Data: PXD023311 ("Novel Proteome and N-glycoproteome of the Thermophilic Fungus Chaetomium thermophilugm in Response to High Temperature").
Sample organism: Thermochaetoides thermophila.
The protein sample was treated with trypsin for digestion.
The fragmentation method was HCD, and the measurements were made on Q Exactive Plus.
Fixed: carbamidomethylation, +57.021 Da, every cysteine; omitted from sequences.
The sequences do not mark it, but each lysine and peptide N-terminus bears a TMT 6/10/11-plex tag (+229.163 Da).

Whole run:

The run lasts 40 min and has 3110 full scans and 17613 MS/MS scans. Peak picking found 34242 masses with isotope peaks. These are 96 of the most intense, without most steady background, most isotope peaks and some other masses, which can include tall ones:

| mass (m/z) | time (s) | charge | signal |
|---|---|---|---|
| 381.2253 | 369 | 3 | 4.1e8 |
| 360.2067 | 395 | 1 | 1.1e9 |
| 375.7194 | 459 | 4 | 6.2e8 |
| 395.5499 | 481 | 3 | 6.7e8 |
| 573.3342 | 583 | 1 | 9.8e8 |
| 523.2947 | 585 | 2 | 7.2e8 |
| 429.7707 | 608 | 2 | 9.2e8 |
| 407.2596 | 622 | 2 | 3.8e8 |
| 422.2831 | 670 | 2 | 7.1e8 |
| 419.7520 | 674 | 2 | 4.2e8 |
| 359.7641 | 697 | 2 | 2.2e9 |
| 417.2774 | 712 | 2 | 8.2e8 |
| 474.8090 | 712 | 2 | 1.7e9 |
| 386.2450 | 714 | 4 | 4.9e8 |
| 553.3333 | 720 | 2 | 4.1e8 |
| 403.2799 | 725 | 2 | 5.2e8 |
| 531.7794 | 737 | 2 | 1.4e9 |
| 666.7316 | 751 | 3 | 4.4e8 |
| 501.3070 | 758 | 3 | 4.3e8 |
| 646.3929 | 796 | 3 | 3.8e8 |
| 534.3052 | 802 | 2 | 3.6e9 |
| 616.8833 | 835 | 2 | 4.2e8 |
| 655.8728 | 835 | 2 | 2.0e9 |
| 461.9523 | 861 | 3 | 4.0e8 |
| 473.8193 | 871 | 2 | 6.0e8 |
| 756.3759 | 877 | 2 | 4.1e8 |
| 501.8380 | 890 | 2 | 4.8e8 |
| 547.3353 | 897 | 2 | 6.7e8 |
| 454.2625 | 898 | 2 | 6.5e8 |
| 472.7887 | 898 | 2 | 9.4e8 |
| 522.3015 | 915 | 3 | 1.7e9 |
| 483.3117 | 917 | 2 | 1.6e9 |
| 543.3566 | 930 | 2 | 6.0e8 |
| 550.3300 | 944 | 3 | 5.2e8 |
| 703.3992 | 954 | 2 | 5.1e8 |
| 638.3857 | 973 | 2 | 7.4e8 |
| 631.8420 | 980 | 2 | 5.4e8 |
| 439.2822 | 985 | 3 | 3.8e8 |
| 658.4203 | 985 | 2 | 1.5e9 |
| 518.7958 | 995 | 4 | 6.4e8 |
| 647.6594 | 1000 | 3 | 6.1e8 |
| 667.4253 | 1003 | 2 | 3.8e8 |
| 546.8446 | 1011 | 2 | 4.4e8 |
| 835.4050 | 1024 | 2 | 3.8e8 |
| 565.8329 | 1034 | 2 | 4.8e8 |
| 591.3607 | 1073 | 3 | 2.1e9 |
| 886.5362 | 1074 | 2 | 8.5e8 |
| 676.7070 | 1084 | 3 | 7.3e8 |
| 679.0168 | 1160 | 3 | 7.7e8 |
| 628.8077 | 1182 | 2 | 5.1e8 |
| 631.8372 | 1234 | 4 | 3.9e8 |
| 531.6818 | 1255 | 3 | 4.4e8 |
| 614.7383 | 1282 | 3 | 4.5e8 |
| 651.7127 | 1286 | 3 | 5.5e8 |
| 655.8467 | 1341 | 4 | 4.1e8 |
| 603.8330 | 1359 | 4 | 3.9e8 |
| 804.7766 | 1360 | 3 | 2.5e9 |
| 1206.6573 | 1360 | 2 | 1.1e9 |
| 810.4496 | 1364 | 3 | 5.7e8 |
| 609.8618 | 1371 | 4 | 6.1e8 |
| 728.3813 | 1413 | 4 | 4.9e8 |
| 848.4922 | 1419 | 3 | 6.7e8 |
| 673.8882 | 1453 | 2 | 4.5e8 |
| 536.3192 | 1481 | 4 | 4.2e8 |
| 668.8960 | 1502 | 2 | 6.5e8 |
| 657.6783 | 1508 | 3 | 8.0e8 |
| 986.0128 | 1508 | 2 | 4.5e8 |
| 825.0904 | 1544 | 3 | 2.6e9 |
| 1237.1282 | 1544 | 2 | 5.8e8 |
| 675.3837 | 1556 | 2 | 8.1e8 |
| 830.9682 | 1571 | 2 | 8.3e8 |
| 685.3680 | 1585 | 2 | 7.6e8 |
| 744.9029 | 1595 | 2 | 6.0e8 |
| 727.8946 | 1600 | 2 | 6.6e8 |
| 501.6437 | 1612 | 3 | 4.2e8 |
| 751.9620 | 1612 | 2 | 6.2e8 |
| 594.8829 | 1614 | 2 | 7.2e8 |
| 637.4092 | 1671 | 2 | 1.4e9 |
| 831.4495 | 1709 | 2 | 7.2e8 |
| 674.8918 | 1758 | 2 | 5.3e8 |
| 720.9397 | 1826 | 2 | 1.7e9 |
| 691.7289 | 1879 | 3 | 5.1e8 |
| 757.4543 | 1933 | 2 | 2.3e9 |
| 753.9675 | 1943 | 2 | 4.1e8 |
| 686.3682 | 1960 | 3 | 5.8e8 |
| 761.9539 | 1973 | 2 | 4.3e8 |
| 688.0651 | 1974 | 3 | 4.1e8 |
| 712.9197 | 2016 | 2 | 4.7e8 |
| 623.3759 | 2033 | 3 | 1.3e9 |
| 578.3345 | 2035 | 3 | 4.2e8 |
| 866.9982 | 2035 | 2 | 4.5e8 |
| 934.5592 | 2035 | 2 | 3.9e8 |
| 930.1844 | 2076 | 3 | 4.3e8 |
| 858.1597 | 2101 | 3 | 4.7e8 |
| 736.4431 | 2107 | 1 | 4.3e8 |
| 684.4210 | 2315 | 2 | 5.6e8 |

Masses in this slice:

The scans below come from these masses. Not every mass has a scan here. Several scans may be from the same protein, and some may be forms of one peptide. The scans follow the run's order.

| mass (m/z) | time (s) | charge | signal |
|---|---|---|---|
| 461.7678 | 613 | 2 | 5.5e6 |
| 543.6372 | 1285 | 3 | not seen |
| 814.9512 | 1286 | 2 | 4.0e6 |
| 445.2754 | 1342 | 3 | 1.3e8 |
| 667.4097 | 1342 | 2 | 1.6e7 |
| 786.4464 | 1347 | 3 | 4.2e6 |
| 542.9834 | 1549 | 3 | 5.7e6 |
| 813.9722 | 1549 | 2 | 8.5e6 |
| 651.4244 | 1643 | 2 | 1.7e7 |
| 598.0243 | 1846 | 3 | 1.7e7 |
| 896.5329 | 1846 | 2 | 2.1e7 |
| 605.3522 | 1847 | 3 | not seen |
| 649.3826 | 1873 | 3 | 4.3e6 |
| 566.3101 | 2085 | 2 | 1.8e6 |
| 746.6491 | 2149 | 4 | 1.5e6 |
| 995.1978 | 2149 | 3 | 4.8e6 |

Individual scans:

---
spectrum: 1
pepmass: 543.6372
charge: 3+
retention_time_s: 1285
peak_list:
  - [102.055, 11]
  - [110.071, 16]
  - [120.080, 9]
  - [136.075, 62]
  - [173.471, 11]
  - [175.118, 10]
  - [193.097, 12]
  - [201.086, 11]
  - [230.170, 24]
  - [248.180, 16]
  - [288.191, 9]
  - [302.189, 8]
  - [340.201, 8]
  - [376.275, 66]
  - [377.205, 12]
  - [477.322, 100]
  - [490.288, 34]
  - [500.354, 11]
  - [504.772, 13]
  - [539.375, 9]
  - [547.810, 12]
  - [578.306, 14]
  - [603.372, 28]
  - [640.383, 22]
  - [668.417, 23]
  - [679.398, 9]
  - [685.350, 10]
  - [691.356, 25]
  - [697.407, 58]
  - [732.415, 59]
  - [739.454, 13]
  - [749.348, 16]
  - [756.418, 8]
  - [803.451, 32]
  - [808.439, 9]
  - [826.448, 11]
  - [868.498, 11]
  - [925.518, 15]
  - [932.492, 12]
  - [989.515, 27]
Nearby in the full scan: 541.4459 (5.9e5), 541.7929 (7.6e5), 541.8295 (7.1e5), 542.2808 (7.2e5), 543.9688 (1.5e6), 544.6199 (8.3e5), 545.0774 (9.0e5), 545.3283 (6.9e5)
Explained peaks: 102.055 (imm. E) | 136.075 (imm. Y) | 201.086 (EA internal) | 230.170 (whole tag) | 340.201 (y(4)-H2O²⁺) | 376.275 (y(1)) | 377.205 (b(1)) | 477.322 (y(2)) | 490.288 (b(2)) | 539.375 (b(3)-CH4SO) | 603.372 (b(3)) | 640.383 (y(3)) | 668.417 (b(4)-CH4SO) | 679.398 (y(4)-H2O) | 697.407 (y(4)) | 732.415 (b(4)) | 739.454 (b(5)-CH4SO) | 803.451 (b(5)) | 808.439 (y(5)-H2O) | 826.448 (y(5)) | 868.498 (b(6)-CH4SO) | 925.518 (b(7)-CH4SO) | 932.492 (b(6)) | 989.515 (b(7))
Match: M[Oxidation]LLEAEGYTK (near certain)
From: CRAL-TRIO domain-containing protein (CTHT_0016350, G0S286, Chaetomium thermophilum)

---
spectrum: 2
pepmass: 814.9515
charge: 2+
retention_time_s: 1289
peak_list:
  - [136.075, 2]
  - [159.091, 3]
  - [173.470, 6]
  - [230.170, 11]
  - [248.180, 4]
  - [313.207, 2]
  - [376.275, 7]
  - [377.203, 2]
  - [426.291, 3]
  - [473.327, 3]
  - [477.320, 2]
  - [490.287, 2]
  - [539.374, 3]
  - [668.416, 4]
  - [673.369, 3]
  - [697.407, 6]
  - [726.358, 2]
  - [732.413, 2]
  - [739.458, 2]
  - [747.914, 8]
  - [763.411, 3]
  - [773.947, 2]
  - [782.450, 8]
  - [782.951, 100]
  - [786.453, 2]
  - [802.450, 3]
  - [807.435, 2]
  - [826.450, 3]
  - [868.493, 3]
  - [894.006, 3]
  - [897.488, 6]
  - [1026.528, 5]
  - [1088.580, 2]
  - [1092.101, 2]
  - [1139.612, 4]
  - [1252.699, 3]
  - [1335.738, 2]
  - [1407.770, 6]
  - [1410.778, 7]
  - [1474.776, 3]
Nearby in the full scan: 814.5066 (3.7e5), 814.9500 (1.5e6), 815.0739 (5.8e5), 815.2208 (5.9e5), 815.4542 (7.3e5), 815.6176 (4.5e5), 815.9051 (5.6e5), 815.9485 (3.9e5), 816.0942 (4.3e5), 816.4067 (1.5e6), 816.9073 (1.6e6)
Same neutral mass as scan 1, at another charge and at about the same time. Recurring here: scan 1's b(1), b(2), b(4), y(1), y(2), y(4) and y(5).
Explained peaks: 136.075 (imm. Y) | 230.170 (whole tag) | 376.275 (y(1)) | 377.203 (b(1)) | 426.291 (b(2)-CH4SO) | 477.320 (y(2)) | 490.287 (b(2)) | 539.374 (b(3)-CH4SO) | 668.416 (b(4)-CH4SO) | 697.407 (y(4)) | 732.413 (b(4)) | 739.458 (b(5)-CH4SO) | 782.951 (prec-CH4SO²⁺) | 826.450 (y(5)) | 868.493 (b(6)-CH4SO) | 897.488 (y(6)) | 1026.528 (y(7)) | 1088.580 (b(8)-CH4SO) | 1139.612 (y(8)) | 1252.699 (y(9))
Match: M[Oxidation]LLEAEGYTK (near certain)
From: CRAL-TRIO domain-containing protein (CTHT_0016350, G0S286, Chaetomium thermophilum)

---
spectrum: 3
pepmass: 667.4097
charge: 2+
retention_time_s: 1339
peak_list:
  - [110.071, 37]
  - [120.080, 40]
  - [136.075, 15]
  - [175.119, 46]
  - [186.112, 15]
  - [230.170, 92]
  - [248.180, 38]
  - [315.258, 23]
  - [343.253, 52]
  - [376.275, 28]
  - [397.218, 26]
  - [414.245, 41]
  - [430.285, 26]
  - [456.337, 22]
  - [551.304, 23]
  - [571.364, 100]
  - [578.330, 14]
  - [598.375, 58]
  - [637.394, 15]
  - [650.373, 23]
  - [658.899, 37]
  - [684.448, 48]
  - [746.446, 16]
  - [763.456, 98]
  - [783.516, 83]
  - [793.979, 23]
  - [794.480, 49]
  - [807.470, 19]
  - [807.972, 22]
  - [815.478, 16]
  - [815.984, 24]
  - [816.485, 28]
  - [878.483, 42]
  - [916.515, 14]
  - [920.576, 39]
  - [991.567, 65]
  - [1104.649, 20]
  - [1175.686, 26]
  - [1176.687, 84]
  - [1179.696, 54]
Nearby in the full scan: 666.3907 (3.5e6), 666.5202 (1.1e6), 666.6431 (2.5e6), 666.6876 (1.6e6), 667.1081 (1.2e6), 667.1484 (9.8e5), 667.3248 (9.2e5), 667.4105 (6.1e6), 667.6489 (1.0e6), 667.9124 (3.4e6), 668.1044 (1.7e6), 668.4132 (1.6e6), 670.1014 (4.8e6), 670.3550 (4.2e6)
Explained peaks: 110.071 (imm. H) | 175.119 (y(1)) | 230.170 (whole tag) | 315.258 (a(1)) | 343.253 (b(1)) | 397.218 (y(4)-NH3) | 414.245 (y(4)) | 456.337 (b(2)) | 551.304 (y(5)) | 571.364 (b(3)) | 650.373 (y(6)) | 658.899 (prec-NH3²⁺) | 684.448 (b(4)) | 763.456 (y(7)) | 783.516 (b(5)) | 878.483 (y(8)) | 920.576 (b(6)) | 991.567 (y(9))
Match: LLDIVHPAAR (near certain)
From: T-complex protein 1 subunit eta (CTHT_0018870, G0S2X8, Chaetomium thermophilum)

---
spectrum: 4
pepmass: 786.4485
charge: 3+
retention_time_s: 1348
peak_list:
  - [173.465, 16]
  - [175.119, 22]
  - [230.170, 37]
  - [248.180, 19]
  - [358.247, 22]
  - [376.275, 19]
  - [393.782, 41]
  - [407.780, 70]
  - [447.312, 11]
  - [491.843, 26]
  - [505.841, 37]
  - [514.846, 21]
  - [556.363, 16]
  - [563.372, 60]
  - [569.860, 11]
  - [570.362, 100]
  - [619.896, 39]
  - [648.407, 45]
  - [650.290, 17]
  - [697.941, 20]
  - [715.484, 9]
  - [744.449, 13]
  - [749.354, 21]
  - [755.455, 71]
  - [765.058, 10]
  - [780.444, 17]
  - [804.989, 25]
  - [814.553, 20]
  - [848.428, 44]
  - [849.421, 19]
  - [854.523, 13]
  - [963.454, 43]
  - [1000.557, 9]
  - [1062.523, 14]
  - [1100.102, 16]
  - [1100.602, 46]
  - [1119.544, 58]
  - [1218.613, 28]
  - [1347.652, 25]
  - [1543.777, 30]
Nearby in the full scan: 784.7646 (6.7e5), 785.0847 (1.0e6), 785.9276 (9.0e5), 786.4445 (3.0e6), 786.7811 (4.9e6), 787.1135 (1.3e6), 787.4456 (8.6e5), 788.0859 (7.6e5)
Explained peaks: 175.119 (y(1)) | 230.170 (whole tag) | 358.247 (b(2)²⁺) | 407.780 (b(3)²⁺) | 505.841 (b(5)²⁺) | 570.362 (b(6)²⁺) | 619.896 (b(7)²⁺) | 648.407 (b(8)²⁺) | 650.290 (y(5)) | 697.941 (b(9)²⁺) | 715.484 (b(2)) | 749.354 (y(6)) | 755.455 (b(10)²⁺) | 780.444 (prec-H2O³⁺) | 804.989 (b(11)²⁺) | 814.553 (b(3)) | 848.428 (y(7)) | 854.523 (b(12)²⁺) | 963.454 (y(8)) | 1000.557 (y(16)²⁺) | 1062.523 (y(9)) | 1119.544 (y(10)) | 1218.613 (y(11)) | 1347.652 (y(12)) | 1543.777 (y(14))
Match: QKVPVEVGVDVVCVSER (near certain)
From: holo-[acyl-carrier-protein] synthase (CTHT_0015130, G0S1X0, Chaetomium thermophilum)

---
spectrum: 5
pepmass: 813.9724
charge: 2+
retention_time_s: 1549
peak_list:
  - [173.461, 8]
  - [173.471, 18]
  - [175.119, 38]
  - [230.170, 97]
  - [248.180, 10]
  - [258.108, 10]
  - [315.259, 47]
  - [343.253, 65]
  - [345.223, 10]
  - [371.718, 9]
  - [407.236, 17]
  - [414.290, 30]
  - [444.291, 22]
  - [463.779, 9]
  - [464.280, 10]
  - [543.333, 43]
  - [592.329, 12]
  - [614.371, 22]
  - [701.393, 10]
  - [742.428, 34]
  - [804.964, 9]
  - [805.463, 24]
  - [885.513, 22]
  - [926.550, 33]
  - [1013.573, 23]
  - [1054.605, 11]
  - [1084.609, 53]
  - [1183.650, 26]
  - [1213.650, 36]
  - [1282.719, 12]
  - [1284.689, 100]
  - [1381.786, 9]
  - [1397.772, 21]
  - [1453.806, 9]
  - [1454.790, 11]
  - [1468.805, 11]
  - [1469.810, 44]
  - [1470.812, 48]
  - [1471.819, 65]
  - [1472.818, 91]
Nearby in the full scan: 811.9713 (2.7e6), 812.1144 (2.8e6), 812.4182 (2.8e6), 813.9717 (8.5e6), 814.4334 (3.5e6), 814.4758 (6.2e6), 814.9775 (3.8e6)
Explained peaks: 175.119 (y(1)) | 230.170 (whole tag) | 258.108 (QE internal) | 315.259 (a(1)) | 343.253 (b(1)) | 345.223 (y(3)) | 414.290 (b(2)) | 444.291 (y(4)) | 543.333 (b(3)) | 614.371 (b(4)) | 701.393 (y(6)) | 742.428 (b(5)) | 804.964 (prec-H2O²⁺) | 805.463 (prec-NH3²⁺) | 885.513 (y(8)) | 926.550 (b(7)) | 1013.573 (y(9)) | 1054.605 (b(8)) | 1084.609 (y(10)) | 1183.650 (b(9)) | 1213.650 (y(11)) | 1282.719 (b(10)) | 1284.689 (y(12)) | 1381.786 (b(11))
Match: IAEAQALQEVVAR (near certain)
From: Putative dihydrodipicolinate protein (CTHT_0040680, G0SA18, Chaetomium thermophilum)

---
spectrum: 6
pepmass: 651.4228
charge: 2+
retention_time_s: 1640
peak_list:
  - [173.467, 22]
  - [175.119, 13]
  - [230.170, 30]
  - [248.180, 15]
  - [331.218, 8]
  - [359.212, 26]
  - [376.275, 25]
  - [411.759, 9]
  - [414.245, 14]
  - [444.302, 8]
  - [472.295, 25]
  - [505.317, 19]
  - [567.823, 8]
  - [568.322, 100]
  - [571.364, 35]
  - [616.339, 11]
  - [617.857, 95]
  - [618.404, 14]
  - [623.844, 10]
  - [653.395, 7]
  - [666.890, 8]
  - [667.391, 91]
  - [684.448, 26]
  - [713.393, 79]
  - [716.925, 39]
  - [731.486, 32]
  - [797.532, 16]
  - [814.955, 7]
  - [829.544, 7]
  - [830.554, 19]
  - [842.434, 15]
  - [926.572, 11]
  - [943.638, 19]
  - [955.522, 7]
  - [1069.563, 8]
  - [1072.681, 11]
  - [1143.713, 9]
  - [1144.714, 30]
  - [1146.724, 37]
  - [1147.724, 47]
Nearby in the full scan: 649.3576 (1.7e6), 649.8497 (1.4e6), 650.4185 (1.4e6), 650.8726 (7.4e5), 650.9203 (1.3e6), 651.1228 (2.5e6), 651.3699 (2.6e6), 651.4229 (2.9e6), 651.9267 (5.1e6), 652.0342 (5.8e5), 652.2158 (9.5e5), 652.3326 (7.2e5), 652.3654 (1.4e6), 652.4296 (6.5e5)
Explained peaks: 230.170 (whole tag) | 331.218 (a(1)) | 359.212 (b(1)) | 376.275 (y(1)) | 444.302 (a(2)) | 472.295 (b(2)) | 505.317 (y(2)) | 571.364 (b(3)) | 618.404 (y(3)) | 684.448 (b(4)) | 731.486 (y(4)) | 797.532 (b(5)) | 830.554 (y(5)) | 926.572 (b(6)) | 943.638 (y(6))
Match: ELVLLEK (near certain)
From: Putative dihydrodipicolinate protein (CTHT_0040680, G0SA18, Chaetomium thermophilum)

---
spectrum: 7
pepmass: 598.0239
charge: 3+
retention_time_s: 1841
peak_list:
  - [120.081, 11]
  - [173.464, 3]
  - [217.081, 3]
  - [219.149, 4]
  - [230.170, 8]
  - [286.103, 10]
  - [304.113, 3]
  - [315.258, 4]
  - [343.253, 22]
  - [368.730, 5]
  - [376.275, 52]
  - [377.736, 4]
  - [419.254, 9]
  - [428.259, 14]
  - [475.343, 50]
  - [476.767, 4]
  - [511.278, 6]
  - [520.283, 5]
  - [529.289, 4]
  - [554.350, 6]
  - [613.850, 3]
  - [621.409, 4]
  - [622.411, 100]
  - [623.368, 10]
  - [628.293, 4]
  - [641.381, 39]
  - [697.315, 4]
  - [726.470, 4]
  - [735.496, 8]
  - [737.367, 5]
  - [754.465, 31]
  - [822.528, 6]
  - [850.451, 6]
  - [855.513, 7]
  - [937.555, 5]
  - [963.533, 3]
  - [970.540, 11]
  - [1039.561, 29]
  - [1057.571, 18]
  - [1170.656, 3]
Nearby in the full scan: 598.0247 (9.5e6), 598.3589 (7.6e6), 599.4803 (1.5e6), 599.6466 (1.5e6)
Explained peaks: 120.081 (imm. F) | 217.081 (TD internal) | 230.170 (whole tag) | 286.103 (TDS-H2O internal) | 304.113 (TDS internal) | 315.258 (a(1)) | 343.253 (b(1)) | 376.275 (y(1)) | 475.343 (y(2)) | 554.350 (b(4)) | 622.411 (y(3)) | 623.368 (b(5)-H2O) | 641.381 (b(5)) | 726.470 (a(6)) | 735.496 (y(4)) | 754.465 (b(6)) | 822.528 (y(5)) | 855.513 (b(7)) | 937.555 (y(6)) | 970.540 (b(8)) | 1039.561 (b(9)-H2O) | 1057.571 (b(9)) | 1170.656 (b(10))
Match: IPGGSLTDSIFVK (near certain)
From: T-complex protein 1 subunit eta (CTHT_0018870, G0S2X8, Chaetomium thermophilum)

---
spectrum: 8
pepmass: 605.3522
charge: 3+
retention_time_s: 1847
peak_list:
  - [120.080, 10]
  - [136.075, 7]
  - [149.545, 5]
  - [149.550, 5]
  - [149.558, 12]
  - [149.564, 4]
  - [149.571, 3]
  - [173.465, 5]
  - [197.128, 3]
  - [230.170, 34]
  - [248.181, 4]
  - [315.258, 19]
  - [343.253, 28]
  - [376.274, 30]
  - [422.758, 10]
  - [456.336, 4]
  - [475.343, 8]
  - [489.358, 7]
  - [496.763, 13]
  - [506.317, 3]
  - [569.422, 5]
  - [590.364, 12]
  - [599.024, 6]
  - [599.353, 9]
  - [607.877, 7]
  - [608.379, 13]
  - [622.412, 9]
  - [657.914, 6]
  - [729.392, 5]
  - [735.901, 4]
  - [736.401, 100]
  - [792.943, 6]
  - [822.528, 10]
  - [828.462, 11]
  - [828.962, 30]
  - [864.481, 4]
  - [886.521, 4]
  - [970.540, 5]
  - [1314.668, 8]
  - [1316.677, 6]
Explained peaks: 120.080 (imm. F) | 230.170 (whole tag) | 315.258 (a(1)) | 343.253 (b(1)) | 376.274 (y(1)) | 475.343 (y(2)) | 599.353 (prec-H2O³⁺) | 622.412 (y(3)) | 736.401 (y(12)²⁺) | 822.528 (y(5))
Match: IPGGSLTDSIFVK and a sodium ion in place of a proton (+21.982 Da), position not fixed by the fragments (toss-up)
From: T-complex protein 1 subunit eta (CTHT_0018870, G0S2X8, Chaetomium thermophilum), if the peptide is right

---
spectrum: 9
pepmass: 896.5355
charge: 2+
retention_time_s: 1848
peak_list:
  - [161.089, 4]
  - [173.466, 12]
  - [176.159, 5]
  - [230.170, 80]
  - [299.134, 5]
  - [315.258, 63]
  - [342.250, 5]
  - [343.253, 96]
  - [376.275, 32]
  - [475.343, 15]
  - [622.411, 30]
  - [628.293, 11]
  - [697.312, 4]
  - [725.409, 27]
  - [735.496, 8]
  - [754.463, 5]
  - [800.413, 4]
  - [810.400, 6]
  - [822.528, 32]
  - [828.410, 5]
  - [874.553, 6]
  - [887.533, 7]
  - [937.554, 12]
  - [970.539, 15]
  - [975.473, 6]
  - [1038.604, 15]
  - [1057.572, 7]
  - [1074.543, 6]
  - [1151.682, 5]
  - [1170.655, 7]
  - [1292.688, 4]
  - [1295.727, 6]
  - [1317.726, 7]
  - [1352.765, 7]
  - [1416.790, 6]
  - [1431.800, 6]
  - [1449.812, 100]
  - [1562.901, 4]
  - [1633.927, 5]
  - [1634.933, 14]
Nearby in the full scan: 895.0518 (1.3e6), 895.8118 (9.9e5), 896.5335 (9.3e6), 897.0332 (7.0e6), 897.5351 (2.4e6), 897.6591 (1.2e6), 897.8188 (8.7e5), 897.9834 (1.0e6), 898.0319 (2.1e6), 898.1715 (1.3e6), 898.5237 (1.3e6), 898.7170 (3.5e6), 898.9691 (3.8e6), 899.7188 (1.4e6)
The same neutral mass as scan 7, in a different charge state and at about the same time. The peaks in common include that scan's b(9), b(10), y(1), y(2), y(3), y(4), y(5) and y(6).
Explained peaks: 230.170 (whole tag) | 299.134 (PGGS internal) | 315.258 (a(1)) | 343.253 (b(1)) | 376.275 (y(1)) | 475.343 (y(2)) | 622.411 (y(3)) | 725.409 (y(12)²⁺) | 735.496 (y(4)) | 754.463 (b(6)) | 822.528 (y(5)) | 887.533 (prec-H2O²⁺) | 937.554 (y(6)) | 970.539 (b(8)) | 1038.604 (y(7)) | 1057.572 (b(9)) | 1151.682 (y(8)) | 1170.655 (b(10)) | 1295.727 (y(10)) | 1317.726 (b(11)) | 1352.765 (y(11)) | 1416.790 (b(12)) | 1431.800 (y(12)-H2O) | 1449.812 (y(12))
Match: IPGGSLTDSIFVK (near certain)
From: T-complex protein 1 subunit eta (CTHT_0018870, G0S2X8, Chaetomium thermophilum)

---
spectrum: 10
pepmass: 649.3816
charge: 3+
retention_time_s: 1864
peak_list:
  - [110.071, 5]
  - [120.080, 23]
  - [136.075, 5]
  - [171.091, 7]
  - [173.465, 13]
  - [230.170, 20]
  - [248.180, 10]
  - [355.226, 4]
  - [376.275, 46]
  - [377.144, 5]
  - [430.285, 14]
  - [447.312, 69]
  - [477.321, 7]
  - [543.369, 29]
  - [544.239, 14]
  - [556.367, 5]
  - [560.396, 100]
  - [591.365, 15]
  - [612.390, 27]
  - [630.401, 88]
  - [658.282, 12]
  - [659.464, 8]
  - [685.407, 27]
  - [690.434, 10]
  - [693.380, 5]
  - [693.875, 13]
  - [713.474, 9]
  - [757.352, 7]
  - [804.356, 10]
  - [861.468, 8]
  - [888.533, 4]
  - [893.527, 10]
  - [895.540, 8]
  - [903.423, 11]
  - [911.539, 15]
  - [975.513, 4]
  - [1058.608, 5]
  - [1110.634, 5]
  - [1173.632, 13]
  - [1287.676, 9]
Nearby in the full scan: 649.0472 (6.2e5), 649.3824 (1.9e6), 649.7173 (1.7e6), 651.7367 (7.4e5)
Explained peaks: 120.080 (imm. F) | 230.170 (whole tag) | 376.275 (y(1)) | 377.144 (FDN internal) | 430.285 (b(2)) | 447.312 (y(2)) | 543.369 (b(3)) | 544.239 (PPSFD internal) | 560.396 (y(3)) | 612.390 (b(4)-H2O) | 630.401 (b(4)) | 658.282 (PPSFDN internal) | 659.464 (y(4)) | 693.380 (y(11)-H2O²⁺) | 693.875 (y(11)-NH3²⁺) | 888.533 (y(6)) | 893.527 (b(7)-H2O) | 911.539 (b(7)) | 1058.608 (b(8)) | 1173.632 (b(9)) | 1287.676 (b(10))
Match: SLISPPSFDNVLAK (near certain)
From: GTPase rac-like protein (CTHT_0013050, G0S1B9, Chaetomium thermophilum)

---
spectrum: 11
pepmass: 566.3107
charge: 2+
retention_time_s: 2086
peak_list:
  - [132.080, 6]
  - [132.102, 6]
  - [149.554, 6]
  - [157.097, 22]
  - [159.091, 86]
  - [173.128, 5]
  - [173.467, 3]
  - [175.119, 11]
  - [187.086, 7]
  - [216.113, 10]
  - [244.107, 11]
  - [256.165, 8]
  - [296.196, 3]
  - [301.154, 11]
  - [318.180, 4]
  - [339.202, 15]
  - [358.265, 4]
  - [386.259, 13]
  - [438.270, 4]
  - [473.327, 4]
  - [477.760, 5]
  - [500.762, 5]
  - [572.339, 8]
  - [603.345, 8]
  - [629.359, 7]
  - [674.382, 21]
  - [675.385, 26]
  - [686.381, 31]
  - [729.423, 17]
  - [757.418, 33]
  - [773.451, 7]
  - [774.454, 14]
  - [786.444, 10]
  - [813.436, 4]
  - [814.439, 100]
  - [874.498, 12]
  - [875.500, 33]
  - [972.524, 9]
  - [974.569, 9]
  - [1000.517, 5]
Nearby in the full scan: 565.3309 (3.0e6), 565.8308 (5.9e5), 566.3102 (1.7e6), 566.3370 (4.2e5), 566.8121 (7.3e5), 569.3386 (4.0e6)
Explained peaks: 132.102 (y(1)) | 159.091 (imm. W) | 216.113 (WG-CO internal) | 244.107 (WG internal) | 318.180 (y(2)) | 358.265 (a(2)) | 386.259 (b(2)) | 572.339 (b(3)) | 629.359 (b(4)) | 686.381 (b(5)) | 729.423 (a(6)) | 757.418 (b(6)) | 786.444 (a(7)) | 814.439 (b(7)) | 972.524 (a(8)) | 1000.517 (b(8))
Match: GVWGGAGWI (near certain)
From: Histone H3-like centromeric protein CSE4 (CTHT_0023890, G0S530, Chaetomium thermophilum)

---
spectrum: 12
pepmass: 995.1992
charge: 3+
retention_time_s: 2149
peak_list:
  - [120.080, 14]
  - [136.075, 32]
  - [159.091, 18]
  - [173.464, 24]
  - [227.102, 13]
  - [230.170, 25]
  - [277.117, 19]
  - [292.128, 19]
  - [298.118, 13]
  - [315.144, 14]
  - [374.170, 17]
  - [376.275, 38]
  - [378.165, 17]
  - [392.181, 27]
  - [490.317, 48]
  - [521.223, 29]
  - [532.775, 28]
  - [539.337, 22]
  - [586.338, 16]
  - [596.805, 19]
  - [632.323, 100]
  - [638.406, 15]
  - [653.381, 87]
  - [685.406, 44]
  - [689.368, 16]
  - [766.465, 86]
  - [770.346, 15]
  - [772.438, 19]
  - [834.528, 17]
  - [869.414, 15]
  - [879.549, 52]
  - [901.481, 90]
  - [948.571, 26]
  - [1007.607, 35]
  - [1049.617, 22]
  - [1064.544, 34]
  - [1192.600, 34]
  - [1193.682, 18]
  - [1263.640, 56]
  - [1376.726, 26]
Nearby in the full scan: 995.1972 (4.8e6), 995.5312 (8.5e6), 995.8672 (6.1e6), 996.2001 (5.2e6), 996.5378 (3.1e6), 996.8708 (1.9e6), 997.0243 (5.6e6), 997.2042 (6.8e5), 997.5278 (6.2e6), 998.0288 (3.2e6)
Explained peaks: 136.075 (imm. Y) | 159.091 (imm. W) | 230.170 (whole tag) | 292.128 (YQ internal) | 315.144 (WQ internal) | 376.275 (y(1)) | 490.317 (y(2)) | 586.338 (b(3)) | 653.381 (y(3)) | 685.406 (b(4)) | 766.465 (y(4)) | 772.438 (b(5)) | 879.549 (y(5)) | 901.481 (b(6)) | 1007.607 (y(6)) | 1064.544 (b(7)) | 1192.600 (b(8)) | 1193.682 (y(7)) | 1263.640 (b(9)) | 1376.726 (b(10))
Match: VEQVSEYQAIVDAEWQIIYNK (near certain)
From: T-complex protein 1 subunit eta (CTHT_0018870, G0S2X8, Chaetomium thermophilum)

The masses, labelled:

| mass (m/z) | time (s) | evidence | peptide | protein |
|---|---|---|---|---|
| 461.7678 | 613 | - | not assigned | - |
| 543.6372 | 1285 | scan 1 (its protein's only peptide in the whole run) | M[Oxidation]LLEAEGYTK | CRAL-TRIO domain-containing protein (G0S286) (rests on one peptide) |
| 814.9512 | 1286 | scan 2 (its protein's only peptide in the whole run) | M[Oxidation]LLEAEGYTK | CRAL-TRIO domain-containing protein (G0S286) (rests on one peptide) |
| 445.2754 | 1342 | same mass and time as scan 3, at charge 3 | LLDIVHPAAR | T-complex protein 1 subunit eta (G0S2X8) |
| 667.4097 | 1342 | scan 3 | LLDIVHPAAR | T-complex protein 1 subunit eta (G0S2X8) |
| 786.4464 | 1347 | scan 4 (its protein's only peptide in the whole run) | QKVPVEVGVDVVCVSER | holo-[acyl-carrier-protein] synthase (G0S1X0) (rests on one peptide) |
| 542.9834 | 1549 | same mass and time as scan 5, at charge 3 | IAEAQALQEVVAR | Putative dihydrodipicolinate protein (G0SA18) |
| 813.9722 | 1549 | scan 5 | IAEAQALQEVVAR | Putative dihydrodipicolinate protein (G0SA18) |
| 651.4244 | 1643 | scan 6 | ELVLLEK | Putative dihydrodipicolinate protein (G0SA18) |
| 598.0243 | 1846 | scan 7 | IPGGSLTDSIFVK | T-complex protein 1 subunit eta (G0S2X8) |
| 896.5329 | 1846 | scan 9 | IPGGSLTDSIFVK | T-complex protein 1 subunit eta (G0S2X8) |
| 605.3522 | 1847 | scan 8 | IPGGSLTDSIFVK and a sodium ion in place of a proton (+21.982 Da), position not fixed by the fragments (only a guess) | T-complex protein 1 subunit eta (G0S2X8), if the peptide is right |
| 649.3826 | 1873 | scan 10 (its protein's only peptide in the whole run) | SLISPPSFDNVLAK | GTPase rac-like protein (G0S1B9) (rests on one peptide) |
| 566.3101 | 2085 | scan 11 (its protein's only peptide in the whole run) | GVWGGAGWI | Histone H3-like centromeric protein CSE4 (G0S530) (rests on one peptide) |
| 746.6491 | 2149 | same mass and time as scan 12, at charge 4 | VEQVSEYQAIVDAEWQIIYNK | T-complex protein 1 subunit eta (G0S2X8) |
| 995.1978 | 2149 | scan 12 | VEQVSEYQAIVDAEWQIIYNK | T-complex protein 1 subunit eta (G0S2X8) |

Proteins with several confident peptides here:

- Scans 3, 7, 9 and 12: 3 peptides of T-complex protein 1 subunit eta (CTHT_0018870, G0S2X8, Chaetomium thermophilum). These scans cover residues 93-102, 223-235 and 280-300 of its 575 residues. Scan 8 may belong here too.
- Scans 5 and 6: 2 peptides of Putative dihydrodipicolinate protein (CTHT_0040680, G0SA18, Chaetomium thermophilum). These scans cover residues 309-321 and 369-375 of its 377 residues.